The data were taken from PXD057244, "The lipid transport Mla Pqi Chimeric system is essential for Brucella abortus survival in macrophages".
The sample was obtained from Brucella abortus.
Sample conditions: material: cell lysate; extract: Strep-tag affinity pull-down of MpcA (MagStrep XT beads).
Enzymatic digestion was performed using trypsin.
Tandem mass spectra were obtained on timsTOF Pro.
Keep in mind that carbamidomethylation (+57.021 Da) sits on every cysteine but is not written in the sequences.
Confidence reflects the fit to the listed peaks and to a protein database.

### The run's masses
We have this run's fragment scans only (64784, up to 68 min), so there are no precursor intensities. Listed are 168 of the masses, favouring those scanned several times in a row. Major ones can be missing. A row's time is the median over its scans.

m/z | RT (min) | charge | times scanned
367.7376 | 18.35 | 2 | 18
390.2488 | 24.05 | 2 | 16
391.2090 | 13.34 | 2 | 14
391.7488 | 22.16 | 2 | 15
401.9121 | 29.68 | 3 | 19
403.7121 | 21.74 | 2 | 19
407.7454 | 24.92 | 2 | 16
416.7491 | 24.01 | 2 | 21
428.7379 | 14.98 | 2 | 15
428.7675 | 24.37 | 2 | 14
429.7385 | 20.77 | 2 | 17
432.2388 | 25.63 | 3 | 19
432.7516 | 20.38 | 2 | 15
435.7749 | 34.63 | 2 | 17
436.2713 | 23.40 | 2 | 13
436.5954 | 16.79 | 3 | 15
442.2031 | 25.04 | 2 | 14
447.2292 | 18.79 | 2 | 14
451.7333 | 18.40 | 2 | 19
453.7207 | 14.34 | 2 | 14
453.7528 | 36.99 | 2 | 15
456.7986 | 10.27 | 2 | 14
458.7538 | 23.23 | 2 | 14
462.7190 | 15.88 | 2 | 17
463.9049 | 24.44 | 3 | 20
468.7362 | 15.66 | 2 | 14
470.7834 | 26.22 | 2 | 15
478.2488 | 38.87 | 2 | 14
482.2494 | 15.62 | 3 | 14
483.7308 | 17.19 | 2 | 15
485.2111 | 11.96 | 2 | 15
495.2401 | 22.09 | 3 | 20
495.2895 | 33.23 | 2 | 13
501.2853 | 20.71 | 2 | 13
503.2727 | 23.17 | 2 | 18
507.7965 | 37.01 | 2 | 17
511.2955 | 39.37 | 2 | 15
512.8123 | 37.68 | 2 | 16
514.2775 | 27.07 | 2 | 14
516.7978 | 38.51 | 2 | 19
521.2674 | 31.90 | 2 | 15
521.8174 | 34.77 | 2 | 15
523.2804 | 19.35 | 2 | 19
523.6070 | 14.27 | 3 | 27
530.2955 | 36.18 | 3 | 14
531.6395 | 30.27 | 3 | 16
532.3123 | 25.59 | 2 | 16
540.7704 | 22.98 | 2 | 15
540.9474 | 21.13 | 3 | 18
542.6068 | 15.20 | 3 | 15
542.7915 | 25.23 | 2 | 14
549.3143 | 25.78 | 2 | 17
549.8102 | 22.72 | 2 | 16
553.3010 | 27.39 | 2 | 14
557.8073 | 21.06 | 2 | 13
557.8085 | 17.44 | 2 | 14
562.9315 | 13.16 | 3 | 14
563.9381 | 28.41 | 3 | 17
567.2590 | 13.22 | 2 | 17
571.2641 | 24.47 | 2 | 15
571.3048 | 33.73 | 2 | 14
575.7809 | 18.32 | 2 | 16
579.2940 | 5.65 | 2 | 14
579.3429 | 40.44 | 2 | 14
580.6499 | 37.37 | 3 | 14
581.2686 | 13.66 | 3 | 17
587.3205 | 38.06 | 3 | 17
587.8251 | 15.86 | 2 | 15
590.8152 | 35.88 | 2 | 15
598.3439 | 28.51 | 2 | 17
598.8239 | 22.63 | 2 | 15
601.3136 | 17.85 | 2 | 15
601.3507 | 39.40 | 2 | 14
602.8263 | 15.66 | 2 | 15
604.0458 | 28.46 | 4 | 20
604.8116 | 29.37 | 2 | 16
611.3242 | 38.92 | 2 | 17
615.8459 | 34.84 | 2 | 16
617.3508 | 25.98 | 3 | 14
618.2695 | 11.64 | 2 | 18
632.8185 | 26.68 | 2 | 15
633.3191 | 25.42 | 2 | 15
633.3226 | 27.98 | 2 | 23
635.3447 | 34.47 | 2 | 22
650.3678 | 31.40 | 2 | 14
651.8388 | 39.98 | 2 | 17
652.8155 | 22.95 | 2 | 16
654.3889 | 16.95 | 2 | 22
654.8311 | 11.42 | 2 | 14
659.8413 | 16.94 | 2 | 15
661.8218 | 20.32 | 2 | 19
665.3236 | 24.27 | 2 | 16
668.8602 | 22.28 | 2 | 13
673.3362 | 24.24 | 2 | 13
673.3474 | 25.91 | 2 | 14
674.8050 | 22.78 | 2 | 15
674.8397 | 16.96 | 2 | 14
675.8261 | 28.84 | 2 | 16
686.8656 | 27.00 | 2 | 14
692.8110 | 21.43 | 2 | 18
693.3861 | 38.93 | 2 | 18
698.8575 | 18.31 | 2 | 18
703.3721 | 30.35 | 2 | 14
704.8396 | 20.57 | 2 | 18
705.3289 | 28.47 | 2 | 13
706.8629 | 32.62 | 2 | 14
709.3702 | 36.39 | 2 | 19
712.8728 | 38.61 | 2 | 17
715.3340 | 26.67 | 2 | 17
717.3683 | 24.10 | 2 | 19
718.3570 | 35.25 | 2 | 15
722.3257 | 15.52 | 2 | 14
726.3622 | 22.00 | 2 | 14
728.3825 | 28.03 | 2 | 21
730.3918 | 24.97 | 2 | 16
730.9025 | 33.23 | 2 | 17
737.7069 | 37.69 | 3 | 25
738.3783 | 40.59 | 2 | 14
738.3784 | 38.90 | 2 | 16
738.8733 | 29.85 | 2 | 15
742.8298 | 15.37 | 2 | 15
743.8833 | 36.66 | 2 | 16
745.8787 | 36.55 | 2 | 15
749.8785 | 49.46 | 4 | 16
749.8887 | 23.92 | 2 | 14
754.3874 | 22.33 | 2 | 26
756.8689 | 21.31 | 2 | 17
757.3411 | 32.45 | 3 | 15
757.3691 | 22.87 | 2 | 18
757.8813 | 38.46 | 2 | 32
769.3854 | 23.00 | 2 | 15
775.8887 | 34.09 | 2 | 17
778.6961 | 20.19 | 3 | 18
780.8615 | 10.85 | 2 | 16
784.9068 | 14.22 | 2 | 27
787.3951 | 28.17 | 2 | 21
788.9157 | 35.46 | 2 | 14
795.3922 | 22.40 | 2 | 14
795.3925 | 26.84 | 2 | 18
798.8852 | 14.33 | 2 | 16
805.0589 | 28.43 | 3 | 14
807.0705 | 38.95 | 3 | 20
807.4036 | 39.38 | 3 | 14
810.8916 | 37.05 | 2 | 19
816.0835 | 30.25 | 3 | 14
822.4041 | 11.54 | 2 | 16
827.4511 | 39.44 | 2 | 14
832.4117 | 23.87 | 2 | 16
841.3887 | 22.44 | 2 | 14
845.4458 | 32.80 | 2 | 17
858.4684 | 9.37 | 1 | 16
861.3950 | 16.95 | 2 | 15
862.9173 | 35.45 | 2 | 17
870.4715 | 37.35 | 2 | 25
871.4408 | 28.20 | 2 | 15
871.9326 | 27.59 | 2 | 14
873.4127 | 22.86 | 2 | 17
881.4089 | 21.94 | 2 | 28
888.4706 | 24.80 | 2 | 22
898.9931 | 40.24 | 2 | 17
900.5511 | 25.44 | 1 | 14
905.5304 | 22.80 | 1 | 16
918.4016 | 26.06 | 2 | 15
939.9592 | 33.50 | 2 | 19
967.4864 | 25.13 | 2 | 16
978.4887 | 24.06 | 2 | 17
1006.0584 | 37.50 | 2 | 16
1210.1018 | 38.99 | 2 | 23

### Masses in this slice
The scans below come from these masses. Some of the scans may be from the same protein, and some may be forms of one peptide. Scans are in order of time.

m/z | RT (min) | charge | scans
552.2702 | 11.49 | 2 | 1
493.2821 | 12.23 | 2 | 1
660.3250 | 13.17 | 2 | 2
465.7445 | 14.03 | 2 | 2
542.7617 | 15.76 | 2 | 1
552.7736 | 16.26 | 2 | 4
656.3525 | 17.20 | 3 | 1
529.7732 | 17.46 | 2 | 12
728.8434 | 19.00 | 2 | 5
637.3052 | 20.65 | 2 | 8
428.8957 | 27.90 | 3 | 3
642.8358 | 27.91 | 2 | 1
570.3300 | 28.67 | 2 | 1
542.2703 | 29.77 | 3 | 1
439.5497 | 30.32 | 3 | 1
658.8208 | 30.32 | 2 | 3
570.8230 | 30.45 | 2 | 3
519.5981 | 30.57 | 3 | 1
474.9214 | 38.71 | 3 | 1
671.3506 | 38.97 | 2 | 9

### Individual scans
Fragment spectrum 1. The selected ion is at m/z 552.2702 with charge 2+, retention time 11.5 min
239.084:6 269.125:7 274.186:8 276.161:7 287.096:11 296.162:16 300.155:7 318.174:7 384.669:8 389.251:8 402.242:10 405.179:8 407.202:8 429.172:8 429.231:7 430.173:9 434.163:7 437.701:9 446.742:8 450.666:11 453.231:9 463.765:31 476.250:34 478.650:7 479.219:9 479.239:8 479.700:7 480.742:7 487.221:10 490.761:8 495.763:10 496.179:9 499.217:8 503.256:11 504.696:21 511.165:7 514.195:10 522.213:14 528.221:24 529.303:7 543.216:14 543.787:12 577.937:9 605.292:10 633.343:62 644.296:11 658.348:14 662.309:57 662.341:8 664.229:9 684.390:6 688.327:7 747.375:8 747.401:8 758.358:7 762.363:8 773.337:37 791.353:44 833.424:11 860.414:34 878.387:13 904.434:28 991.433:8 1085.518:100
ID: QALEGETAER [0.99]
Marked peaks:
- 662.31: y6
- 791.35: y7
- 773.34: y7-H2O
- 476.25: y4
- 904.43: y8
- 296.16: b3-NH3
- 644.30: y6-H2O
- 605.29: y5
- 479.24: y9-H2O^2
- 300.16: int. LEG

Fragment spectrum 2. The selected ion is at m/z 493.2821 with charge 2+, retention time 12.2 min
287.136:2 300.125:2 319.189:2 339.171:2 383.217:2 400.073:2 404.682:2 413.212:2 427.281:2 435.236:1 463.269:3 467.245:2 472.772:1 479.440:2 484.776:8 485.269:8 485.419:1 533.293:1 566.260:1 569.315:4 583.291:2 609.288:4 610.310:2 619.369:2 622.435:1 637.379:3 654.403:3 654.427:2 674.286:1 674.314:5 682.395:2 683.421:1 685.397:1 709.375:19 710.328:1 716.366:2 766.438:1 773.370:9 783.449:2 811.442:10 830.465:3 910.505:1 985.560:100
ID: RLNANLER [0.90]
Marked peaks:
- 985.56: precursor
- 811.44: b7
- 484.78: precursor-NH3^2
- 569.32: b5
- 654.40: a6
- 716.37: y6
- 783.45: a7
- 682.40: b6
- 287.14: y2-NH3

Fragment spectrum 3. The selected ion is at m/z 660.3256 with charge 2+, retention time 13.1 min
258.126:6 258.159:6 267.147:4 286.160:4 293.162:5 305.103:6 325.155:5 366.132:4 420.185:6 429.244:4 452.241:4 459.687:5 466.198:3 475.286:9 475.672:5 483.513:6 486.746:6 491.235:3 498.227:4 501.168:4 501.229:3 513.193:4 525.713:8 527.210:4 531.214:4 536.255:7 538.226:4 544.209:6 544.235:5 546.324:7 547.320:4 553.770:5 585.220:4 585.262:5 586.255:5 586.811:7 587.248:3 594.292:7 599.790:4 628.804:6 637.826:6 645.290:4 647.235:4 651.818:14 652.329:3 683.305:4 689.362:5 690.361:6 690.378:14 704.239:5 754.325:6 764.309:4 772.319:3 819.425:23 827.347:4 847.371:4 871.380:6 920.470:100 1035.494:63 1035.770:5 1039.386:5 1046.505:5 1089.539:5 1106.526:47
ID: NVADTESGAATGVK [0.99]
Marked peaks:
- 920.47: y10
- 1035.49: y11
- 1106.53: y12
- 819.43: y9
- 690.38: y8
- 651.82: precursor-NH3^2
- 475.29: y5
- 546.32: y6
- 594.29: y13-H2O^2
- 553.77: y12^2
- 267.15: b3-H2O
- 827.35: b9-H2O
- 501.23: b5

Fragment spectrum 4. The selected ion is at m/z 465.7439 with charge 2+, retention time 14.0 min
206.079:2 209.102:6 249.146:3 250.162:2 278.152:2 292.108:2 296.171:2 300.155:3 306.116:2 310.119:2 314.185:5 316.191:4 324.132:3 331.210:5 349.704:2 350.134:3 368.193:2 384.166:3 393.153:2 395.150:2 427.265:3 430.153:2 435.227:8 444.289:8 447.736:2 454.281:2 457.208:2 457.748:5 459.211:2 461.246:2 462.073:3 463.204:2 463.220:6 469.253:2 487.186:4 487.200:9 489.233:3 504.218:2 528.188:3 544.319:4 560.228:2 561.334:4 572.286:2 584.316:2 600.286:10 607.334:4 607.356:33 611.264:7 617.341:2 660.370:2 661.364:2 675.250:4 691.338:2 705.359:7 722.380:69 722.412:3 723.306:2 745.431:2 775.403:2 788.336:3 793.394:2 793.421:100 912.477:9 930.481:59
ID: HADYIVGR [0.99]
Marked peaks:
- 793.42: y7
- 722.38: y6
- 930.48: precursor
- 607.36: y5
- 600.29: b5
- 487.20: b4
- 444.29: y4
- 705.36: y6-NH3
- 209.10: b2
- 463.22: int. ADYI
- 314.19: y3-NH3
- 331.21: y3
- 427.27: y4-NH3
- 324.13: b3
- 350.13: int. ADY
- 775.40: y7-H2O
- 306.12: b3-H2O
- 572.29: a5

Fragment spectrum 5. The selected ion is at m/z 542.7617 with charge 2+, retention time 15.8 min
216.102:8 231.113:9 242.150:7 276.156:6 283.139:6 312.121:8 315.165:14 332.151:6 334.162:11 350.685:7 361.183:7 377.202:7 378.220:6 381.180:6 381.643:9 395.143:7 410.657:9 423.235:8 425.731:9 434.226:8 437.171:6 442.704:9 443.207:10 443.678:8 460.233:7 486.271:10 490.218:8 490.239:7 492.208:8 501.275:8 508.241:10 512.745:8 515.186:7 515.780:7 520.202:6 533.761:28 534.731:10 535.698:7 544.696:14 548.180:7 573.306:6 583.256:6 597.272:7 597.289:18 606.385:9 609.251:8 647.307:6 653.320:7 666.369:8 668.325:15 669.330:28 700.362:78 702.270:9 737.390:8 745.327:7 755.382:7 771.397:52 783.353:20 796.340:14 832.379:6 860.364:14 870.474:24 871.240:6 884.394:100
ID: SITDAYGTEK [0.99]
Marked peaks:
- 884.39: y8
- 533.76: precursor-H2O^2
- 783.35: y7
- 597.29: y5
- 668.33: y6
- 443.21: y8^2 13C
- 442.70: y8^2
- 434.23: y4
- 377.20: y3
- 490.24: y9-H2O^2
- 276.16: y2

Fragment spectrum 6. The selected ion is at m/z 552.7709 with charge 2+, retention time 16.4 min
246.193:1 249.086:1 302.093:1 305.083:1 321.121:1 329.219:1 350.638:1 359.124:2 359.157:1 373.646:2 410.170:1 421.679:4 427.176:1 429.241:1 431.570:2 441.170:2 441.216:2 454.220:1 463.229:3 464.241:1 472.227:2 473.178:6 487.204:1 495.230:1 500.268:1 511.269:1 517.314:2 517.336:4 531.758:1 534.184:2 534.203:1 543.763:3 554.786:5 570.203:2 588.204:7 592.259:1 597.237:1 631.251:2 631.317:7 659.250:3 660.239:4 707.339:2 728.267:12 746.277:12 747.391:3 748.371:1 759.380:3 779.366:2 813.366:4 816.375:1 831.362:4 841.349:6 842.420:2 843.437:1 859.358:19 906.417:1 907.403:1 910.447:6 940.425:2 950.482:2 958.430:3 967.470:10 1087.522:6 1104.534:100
ID: HGYDDASLVK [0.99]
Marked peaks:
- 1104.53: precursor
- 859.36: b8
- 746.28: b7
- 728.27: b7-H2O
- 967.47: y9
- 588.20: b5
- 841.35: b8-H2O
- 910.45: y8
- 473.18: b4
- 517.34: y5
- 831.36: a8
- 659.25: b6
- 543.76: precursor-H2O^2
- 747.39: y7
- 958.43: b9
- 570.20: b5-H2O
- 940.43: b9-H2O
- 631.25: a6
- 373.65: b7^2
- 321.12: b6-H2O^2

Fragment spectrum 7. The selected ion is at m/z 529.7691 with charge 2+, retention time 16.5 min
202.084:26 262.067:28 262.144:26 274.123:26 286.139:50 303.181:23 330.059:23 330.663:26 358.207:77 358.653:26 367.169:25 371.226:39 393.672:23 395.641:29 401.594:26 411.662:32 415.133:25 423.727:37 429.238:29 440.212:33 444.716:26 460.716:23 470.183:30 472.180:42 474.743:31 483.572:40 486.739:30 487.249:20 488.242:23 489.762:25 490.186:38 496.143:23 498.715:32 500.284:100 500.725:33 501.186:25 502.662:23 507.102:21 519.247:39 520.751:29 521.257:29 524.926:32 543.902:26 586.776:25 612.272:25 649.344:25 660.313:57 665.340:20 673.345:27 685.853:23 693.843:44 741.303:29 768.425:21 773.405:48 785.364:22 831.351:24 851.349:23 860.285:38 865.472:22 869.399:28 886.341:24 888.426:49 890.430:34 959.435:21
ID: VADLCAAPGGK [0.99]
Marked peaks:
- 500.28: y6
- 358.21: y4
- 660.31: y7
- 286.14: b3
- 888.43: y9
- 773.41: y8
- 429.24: y5
- 521.26: precursor-NH3^2
- 330.66: y7^2
- 444.72: y9^2
- 612.27: b6-H2O

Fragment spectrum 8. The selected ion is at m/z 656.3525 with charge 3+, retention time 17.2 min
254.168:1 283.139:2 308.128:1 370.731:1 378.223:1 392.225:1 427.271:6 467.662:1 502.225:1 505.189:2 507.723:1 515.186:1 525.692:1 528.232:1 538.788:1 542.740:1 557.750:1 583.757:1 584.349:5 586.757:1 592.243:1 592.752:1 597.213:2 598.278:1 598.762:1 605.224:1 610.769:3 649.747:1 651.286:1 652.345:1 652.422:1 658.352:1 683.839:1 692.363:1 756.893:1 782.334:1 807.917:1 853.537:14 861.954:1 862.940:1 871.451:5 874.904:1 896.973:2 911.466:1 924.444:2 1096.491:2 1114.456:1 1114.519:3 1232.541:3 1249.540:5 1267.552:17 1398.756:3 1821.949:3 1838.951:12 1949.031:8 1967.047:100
ID: KPQTNSNSAADLRPGLAAR [0.90]
Marked peaks:
- 1967.05: precursor
- 853.54: y8
- 1838.95: y18
- 427.27: y8^2
- 871.45: y17^2
- 584.35: y6
- 1821.95: y18-NH3
- 1398.76: y14
- 1114.52: b11
- 1096.49: b11-H2O
- 896.97: b18^2
- 557.75: b11^2
- 692.36: b13^2
- 911.47: y18-NH3^2
- 370.73: y7^2
- 756.89: y15^2
- 683.84: b13-NH3^2
- 862.94: y17-NH3^2

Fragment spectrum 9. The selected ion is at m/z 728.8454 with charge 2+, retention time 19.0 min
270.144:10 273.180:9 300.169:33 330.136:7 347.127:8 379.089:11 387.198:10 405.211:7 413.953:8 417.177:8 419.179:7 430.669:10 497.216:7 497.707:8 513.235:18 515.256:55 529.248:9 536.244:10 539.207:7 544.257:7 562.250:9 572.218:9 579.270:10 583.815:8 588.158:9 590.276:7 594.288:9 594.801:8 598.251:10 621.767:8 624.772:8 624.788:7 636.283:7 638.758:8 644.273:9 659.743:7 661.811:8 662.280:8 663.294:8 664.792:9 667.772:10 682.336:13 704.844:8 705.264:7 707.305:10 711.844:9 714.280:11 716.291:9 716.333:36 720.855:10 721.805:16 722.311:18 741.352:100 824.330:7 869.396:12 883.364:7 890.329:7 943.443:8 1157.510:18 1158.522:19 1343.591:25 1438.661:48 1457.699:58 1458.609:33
ID: LWSSNQPEPENR [0.99]
Marked peaks:
- 741.35: y6
- 515.26: y4
- 716.33: b6
- 300.17: b2
- 1343.59: y11
- 1158.52: y10 13C
- 1157.51: y10
- 869.40: y7
- 387.20: b3
- 579.27: y10^2
- 663.29: y11-H2O^2

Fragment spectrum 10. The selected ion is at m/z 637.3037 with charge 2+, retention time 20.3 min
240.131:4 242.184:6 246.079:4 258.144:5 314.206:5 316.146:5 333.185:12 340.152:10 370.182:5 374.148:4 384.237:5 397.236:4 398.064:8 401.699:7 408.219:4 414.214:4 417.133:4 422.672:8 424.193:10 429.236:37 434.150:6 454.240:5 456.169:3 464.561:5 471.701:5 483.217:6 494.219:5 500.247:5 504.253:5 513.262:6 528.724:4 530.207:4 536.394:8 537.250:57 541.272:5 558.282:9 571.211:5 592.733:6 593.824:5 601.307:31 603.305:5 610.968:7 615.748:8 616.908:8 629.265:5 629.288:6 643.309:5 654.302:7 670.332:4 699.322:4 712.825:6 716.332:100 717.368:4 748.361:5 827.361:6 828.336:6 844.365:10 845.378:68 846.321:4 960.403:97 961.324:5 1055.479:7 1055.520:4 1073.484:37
ID: no reliable match

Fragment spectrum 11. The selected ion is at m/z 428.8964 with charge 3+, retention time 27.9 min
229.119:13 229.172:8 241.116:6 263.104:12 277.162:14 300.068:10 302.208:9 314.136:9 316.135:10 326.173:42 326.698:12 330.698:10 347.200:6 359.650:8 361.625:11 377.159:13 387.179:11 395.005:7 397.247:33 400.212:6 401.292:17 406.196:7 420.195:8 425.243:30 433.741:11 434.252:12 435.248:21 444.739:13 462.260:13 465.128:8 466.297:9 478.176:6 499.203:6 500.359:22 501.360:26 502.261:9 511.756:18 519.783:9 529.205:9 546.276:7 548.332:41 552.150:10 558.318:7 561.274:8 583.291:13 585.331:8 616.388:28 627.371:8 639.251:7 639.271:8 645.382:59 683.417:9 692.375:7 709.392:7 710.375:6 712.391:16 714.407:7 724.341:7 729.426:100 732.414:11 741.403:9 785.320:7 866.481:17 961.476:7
ID: VFDGHNDVLLR [0.99]
Marked peaks:
- 729.43: y6
- 500.36: y4
- 866.48: y7
- 401.29: y3
- 712.39: y6-NH3
- 462.26: y8^2
- 433.74: y7^2
- 785.32: b7

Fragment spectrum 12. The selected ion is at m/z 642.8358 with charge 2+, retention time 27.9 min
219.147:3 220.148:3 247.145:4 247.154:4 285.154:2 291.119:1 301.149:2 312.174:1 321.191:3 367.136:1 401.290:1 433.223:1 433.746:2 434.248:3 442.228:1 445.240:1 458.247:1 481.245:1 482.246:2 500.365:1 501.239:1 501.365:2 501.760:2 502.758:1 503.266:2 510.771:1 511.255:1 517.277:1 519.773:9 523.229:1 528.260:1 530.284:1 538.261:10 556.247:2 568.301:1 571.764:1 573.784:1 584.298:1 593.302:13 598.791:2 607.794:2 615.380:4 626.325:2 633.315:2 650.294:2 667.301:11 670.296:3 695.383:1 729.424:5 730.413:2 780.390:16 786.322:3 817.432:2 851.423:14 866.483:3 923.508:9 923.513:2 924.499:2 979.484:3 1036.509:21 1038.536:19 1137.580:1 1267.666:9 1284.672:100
Same neutral mass as scan 11, at another charge and at about the same time. The peaks in common include that scan's y3, y4, y6, y7 and y7^2.
ID: VFDGHNDVLLR [0.99]
Marked peaks:
- 1284.67: precursor
- 1038.54: y9
- 593.30: y10^2
- 519.77: y9^2
- 923.51: y8
- 729.42: y6
- 615.38: y5
- 247.15: b2
- 219.15: a2
- 670.30: b6
- 866.48: y7
- 433.75: y7^2
- 556.25: b5
- 584.30: y10-H2O^2
- 528.26: a5
- 510.77: y9-H2O^2
- 500.37: y4
- 367.14: int. HND
- 401.29: y3
- 442.23: int. NDVL
- 511.26: y9-NH3^2
Likely also present: FVGQAIEYEAR [z=2] - b5 503.27, y4 538.26, y5 667.30, y6 780.39, y7 851.42, y8 979.48, y9 1036.51

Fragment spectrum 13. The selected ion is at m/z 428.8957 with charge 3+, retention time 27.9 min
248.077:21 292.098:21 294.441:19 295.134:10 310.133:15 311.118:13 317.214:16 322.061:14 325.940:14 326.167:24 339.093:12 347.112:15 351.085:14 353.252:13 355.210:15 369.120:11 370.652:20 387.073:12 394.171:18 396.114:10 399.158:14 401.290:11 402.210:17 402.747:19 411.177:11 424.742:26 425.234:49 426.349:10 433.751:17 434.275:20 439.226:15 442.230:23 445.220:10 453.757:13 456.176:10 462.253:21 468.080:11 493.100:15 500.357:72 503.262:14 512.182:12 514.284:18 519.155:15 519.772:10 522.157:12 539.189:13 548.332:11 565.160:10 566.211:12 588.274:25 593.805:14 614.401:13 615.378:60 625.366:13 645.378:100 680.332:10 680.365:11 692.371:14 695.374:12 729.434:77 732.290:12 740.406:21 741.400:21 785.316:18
The same precursor as scan 11 and at about the same time. Shared peaks include that scan's b7, y3, y4, y6, y7^2 and y8^2.
ID: VFDGHNDVLLR [0.99]
Marked peaks:
- 729.43: y6
- 500.36: y4
- 615.38: y5
- 425.23: y7-NH3^2
- 424.74: y7-H2O^2
- 442.23: int. NDVL
- 462.25: y8^2
- 785.32: b7
- 433.75: y7^2
- 401.29: y3
- 519.77: y9^2

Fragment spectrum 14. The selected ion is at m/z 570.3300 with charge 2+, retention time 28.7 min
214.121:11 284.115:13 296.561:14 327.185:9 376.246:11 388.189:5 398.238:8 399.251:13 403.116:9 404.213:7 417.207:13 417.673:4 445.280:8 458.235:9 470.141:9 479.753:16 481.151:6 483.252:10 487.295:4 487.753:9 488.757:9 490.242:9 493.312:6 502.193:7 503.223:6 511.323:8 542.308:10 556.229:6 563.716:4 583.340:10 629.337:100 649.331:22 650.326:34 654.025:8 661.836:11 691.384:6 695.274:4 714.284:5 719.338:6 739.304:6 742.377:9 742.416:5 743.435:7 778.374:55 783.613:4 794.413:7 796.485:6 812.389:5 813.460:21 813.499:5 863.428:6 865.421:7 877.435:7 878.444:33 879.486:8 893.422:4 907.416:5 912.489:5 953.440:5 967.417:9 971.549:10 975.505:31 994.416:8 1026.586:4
ID: LGGVALPNGSVR [0.90]
Marked peaks:
- 629.34: y6
- 813.46: y8
- 511.32: b6
- 398.24: b5
- 493.31: b6-H2O
- 742.42: y7
- 1026.59: y11

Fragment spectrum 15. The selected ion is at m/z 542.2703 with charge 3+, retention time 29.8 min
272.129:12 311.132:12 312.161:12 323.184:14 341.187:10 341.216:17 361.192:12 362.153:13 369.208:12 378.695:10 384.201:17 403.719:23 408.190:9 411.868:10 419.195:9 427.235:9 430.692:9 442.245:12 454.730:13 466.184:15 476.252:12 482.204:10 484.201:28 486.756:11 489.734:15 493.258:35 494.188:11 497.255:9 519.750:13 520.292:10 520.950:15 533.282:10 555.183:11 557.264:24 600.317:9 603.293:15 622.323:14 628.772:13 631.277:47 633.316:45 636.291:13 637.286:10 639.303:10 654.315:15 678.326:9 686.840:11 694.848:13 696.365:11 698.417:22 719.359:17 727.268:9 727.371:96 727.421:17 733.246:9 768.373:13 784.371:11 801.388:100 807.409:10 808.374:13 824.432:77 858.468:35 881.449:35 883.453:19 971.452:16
ID: FPSSPDIGPGLTDHGK [0.90]
Marked peaks:
- 801.39: b8
- 727.37: y7
- 824.43: y8
- 631.28: b6
- 881.45: y9
- 557.26: y5
- 403.72: y8-H2O^2
- 323.18: y3-H2O
- 807.41: y8-NH3
- 341.19: y3
- 419.20: b4

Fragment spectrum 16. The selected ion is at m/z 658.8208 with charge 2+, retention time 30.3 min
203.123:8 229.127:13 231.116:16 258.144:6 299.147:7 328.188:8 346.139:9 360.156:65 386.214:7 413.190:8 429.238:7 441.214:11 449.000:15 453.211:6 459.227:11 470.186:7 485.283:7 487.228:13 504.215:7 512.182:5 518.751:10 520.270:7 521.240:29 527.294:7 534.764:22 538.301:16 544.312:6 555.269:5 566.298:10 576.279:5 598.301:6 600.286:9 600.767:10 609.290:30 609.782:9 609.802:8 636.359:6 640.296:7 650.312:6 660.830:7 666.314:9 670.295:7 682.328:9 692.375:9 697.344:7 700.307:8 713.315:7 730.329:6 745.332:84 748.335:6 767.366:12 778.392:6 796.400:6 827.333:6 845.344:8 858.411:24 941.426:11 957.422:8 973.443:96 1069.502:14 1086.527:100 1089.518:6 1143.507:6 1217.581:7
ID: VMIDLSHMNEK [0.99]
Marked peaks:
- 1086.53: y9
- 973.44: y8
- 745.33: y6
- 609.29: y10^2
- 521.24: y4
- 858.41: y7
- 534.76: y9-H2O^2
- 231.12: b2
- 1069.50: y9-NH3
- 487.23: y8^2
- 441.21: b4-H2O
- 459.23: b4
- 600.77: y10-NH3^2
- 600.29: y10-H2O^2
- 203.12: a2
- 1217.58: y10
- 504.22: y4-NH3
- 429.24: int. IDLS
- 470.19: int. SHMN
- 640.30: y5-H2O
- 258.14: y2-H2O
- 453.21: int. DLSH
- 650.31: precursor-NH3^2
- 796.40: b7
- 778.39: b7-H2O

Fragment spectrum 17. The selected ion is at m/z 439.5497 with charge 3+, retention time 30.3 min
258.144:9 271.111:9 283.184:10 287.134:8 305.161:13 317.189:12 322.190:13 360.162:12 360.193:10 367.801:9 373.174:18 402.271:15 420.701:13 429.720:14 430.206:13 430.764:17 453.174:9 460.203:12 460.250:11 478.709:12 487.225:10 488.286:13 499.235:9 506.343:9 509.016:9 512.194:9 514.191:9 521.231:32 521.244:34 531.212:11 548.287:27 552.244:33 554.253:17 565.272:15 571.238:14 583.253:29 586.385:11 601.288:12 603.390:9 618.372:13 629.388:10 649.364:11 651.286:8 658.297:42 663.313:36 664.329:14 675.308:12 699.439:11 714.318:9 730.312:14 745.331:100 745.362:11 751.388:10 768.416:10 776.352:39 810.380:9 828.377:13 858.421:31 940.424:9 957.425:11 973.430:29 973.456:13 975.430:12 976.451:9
The same neutral mass as scan 16, in a different charge state and at about the same time. The peaks in common include that scan's y4, y6, y7, y8 and y8^2.
ID: VMIDLSHMNEK [0.99]
Marked peaks:
- 745.33: y6
- 658.30: y5
- 521.24: y4
- 858.42: y7
- 973.43: y8
- 373.17: y6^2
- 420.70: y7-H2O^2
- 478.71: y8-NH3^2
- 487.23: y8^2
- 258.14: y2-H2O
- 512.19: int. HMNE

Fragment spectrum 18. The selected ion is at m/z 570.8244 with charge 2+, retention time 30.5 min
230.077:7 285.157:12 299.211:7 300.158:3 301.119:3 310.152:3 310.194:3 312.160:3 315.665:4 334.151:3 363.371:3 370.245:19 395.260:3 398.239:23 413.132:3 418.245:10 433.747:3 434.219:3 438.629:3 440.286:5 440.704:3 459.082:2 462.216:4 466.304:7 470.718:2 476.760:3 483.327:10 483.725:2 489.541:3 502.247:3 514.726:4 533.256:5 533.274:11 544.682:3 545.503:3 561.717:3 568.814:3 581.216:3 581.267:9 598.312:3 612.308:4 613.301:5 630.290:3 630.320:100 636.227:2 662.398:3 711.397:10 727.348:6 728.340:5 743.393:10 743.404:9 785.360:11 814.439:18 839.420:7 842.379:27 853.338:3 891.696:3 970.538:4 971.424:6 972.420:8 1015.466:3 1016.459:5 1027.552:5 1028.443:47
Compared with scan 14, this peptide measures about 0.99 Da heavier. Shared peaks include that scan's b5. Moved by the same mass: that scan's y6 to 630.32, y7 to 743.40, y8 to 814.44, y11 to 1027.55.
ID: LGGVALPN(deam)GSVR [0.98]
Marked peaks:
- 630.32: y6
- 398.24: b5
- 370.25: a5
- 814.44: y8
- 285.16: int. GGVA
- 533.27: y5
- 418.25: y4
- 743.40: y7
- 613.30: y6-NH3
- 1027.55: y11
- 970.54: y10
- 612.31: y6-H2O
- 315.67: y6^2
- 476.76: y10-H2O^2

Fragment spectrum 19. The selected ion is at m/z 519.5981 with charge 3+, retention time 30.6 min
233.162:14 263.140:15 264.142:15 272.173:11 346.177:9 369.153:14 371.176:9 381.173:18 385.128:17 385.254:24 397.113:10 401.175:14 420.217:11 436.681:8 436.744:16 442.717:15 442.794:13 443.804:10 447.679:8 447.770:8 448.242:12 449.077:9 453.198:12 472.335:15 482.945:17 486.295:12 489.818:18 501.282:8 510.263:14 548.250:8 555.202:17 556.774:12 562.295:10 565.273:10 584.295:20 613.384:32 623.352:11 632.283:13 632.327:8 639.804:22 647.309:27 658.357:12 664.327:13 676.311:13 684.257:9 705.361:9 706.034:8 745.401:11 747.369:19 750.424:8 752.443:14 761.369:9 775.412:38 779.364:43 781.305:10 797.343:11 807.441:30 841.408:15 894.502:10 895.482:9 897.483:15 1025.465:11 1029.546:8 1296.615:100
ID: FLEGESSGHIDLPR [0.99]
Marked peaks:
- 1296.62: y12
- 807.44: y7
- 385.25: y3
- 639.80: y12-H2O^2
- 584.30: y11^2
- 369.15: int. SSGH
- 233.16: a2
- 272.17: y2
- 705.36: y13^2
- 750.42: y6

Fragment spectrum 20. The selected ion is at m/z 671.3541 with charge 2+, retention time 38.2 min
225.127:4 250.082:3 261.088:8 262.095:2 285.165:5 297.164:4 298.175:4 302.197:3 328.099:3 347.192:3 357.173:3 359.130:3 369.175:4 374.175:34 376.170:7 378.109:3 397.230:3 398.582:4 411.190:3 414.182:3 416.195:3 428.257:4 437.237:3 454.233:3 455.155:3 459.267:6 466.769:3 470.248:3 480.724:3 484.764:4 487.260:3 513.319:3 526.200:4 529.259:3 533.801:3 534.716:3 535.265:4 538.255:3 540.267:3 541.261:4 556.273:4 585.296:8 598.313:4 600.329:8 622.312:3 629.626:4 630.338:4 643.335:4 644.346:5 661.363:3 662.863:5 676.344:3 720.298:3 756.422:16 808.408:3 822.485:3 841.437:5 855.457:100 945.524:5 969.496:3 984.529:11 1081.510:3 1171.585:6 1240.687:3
ID: MELLPGTPLNEK [0.90]
Marked peaks:
- 855.46: y8
- 374.18: b3
- 261.09: b2
- 600.33: y5
- 459.27: a4
- 487.26: b4
- 454.23: int. PLNE

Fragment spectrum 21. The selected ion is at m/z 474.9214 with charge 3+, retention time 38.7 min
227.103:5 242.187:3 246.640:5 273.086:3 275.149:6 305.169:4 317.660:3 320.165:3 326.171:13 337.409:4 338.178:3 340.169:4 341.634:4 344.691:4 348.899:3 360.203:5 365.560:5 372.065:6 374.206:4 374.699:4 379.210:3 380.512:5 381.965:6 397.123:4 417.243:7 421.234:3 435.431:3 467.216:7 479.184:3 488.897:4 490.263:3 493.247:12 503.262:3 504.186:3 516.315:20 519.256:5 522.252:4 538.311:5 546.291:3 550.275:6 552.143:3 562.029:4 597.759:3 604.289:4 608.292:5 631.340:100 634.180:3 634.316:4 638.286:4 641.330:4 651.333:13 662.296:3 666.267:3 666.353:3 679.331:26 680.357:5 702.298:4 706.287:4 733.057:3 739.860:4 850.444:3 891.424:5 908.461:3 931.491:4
ID: LAHGNWIDVLER [0.99]
Marked peaks:
- 631.34: y5
- 679.33: b6
- 516.32: y4
- 651.33: a6
- 493.25: b5
- 417.24: y3
- 340.17: b6^2
- 379.21: b4

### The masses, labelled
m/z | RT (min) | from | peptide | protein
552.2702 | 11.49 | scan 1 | QALEGETAER | Transcriptional regulator, GntR family (Q578T8)
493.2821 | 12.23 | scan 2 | RLNANLER | sun
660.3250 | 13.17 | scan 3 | NVADTESGAATGVK | Transcriptional regulator, GntR family (Q578T8)
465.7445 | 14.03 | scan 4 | HADYIVGR | Renal dipeptidase family protein (Q578E5)
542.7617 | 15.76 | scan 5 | SITDAYGTEK | sun
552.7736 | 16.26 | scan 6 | HGYDDASLVK | Renal dipeptidase family protein (Q578E5)
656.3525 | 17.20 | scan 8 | KPQTNSNSAADLRPGLAAR | sun
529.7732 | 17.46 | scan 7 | VADLCAAPGGK | sun
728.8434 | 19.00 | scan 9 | LWSSNQPEPENR | Renal dipeptidase family protein (Q578E5)
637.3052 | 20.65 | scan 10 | unknown | -
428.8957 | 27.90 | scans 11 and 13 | VFDGHNDVLLR | Renal dipeptidase family protein (Q578E5)
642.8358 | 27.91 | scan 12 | VFDGHNDVLLR | Renal dipeptidase family protein (Q578E5)
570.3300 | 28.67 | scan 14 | LGGVALPNGSVR | sun
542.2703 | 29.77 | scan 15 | FPSSPDIGPGLTDHGK | Renal dipeptidase family protein (Q578E5)
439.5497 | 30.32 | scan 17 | VMIDLSHMNEK | Renal dipeptidase family protein (Q578E5)
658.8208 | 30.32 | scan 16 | VMIDLSHMNEK | Renal dipeptidase family protein (Q578E5)
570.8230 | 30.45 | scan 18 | LGGVALPN(deam)GSVR | sun
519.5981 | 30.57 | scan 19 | FLEGESSGHIDLPR | Renal dipeptidase family protein (Q578E5)
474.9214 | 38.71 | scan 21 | LAHGNWIDVLER | Renal dipeptidase family protein (Q578E5)
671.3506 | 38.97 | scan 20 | MELLPGTPLNEK | Transcriptional regulator, GntR family (Q578T8)

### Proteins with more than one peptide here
- Scans 1, 3 and 20: 3 peptides of Transcriptional regulator, GntR family (BruAb2_0419, Q578T8). These scans cover residues 15-28, 59-70 and 122-131 of its 257 residues.
- Scans 2, 5, 7, 8, 14 and 18: 5 peptides of Sun, sun protein (sun, Q57B73). These scans cover residues 14-32, 180-189, 218-229, 270-280 and 303-310 of its 465 residues.
- Scans 4, 6, 9, 11, 12, 13, 15, 16, 17, 19 and 21: 8 peptides of Renal dipeptidase family protein (BruAb2_0572, Q578E5). These scans cover residues 9-45, 169-184, 195-205, 277-284 and 321-342 of its 346 residues.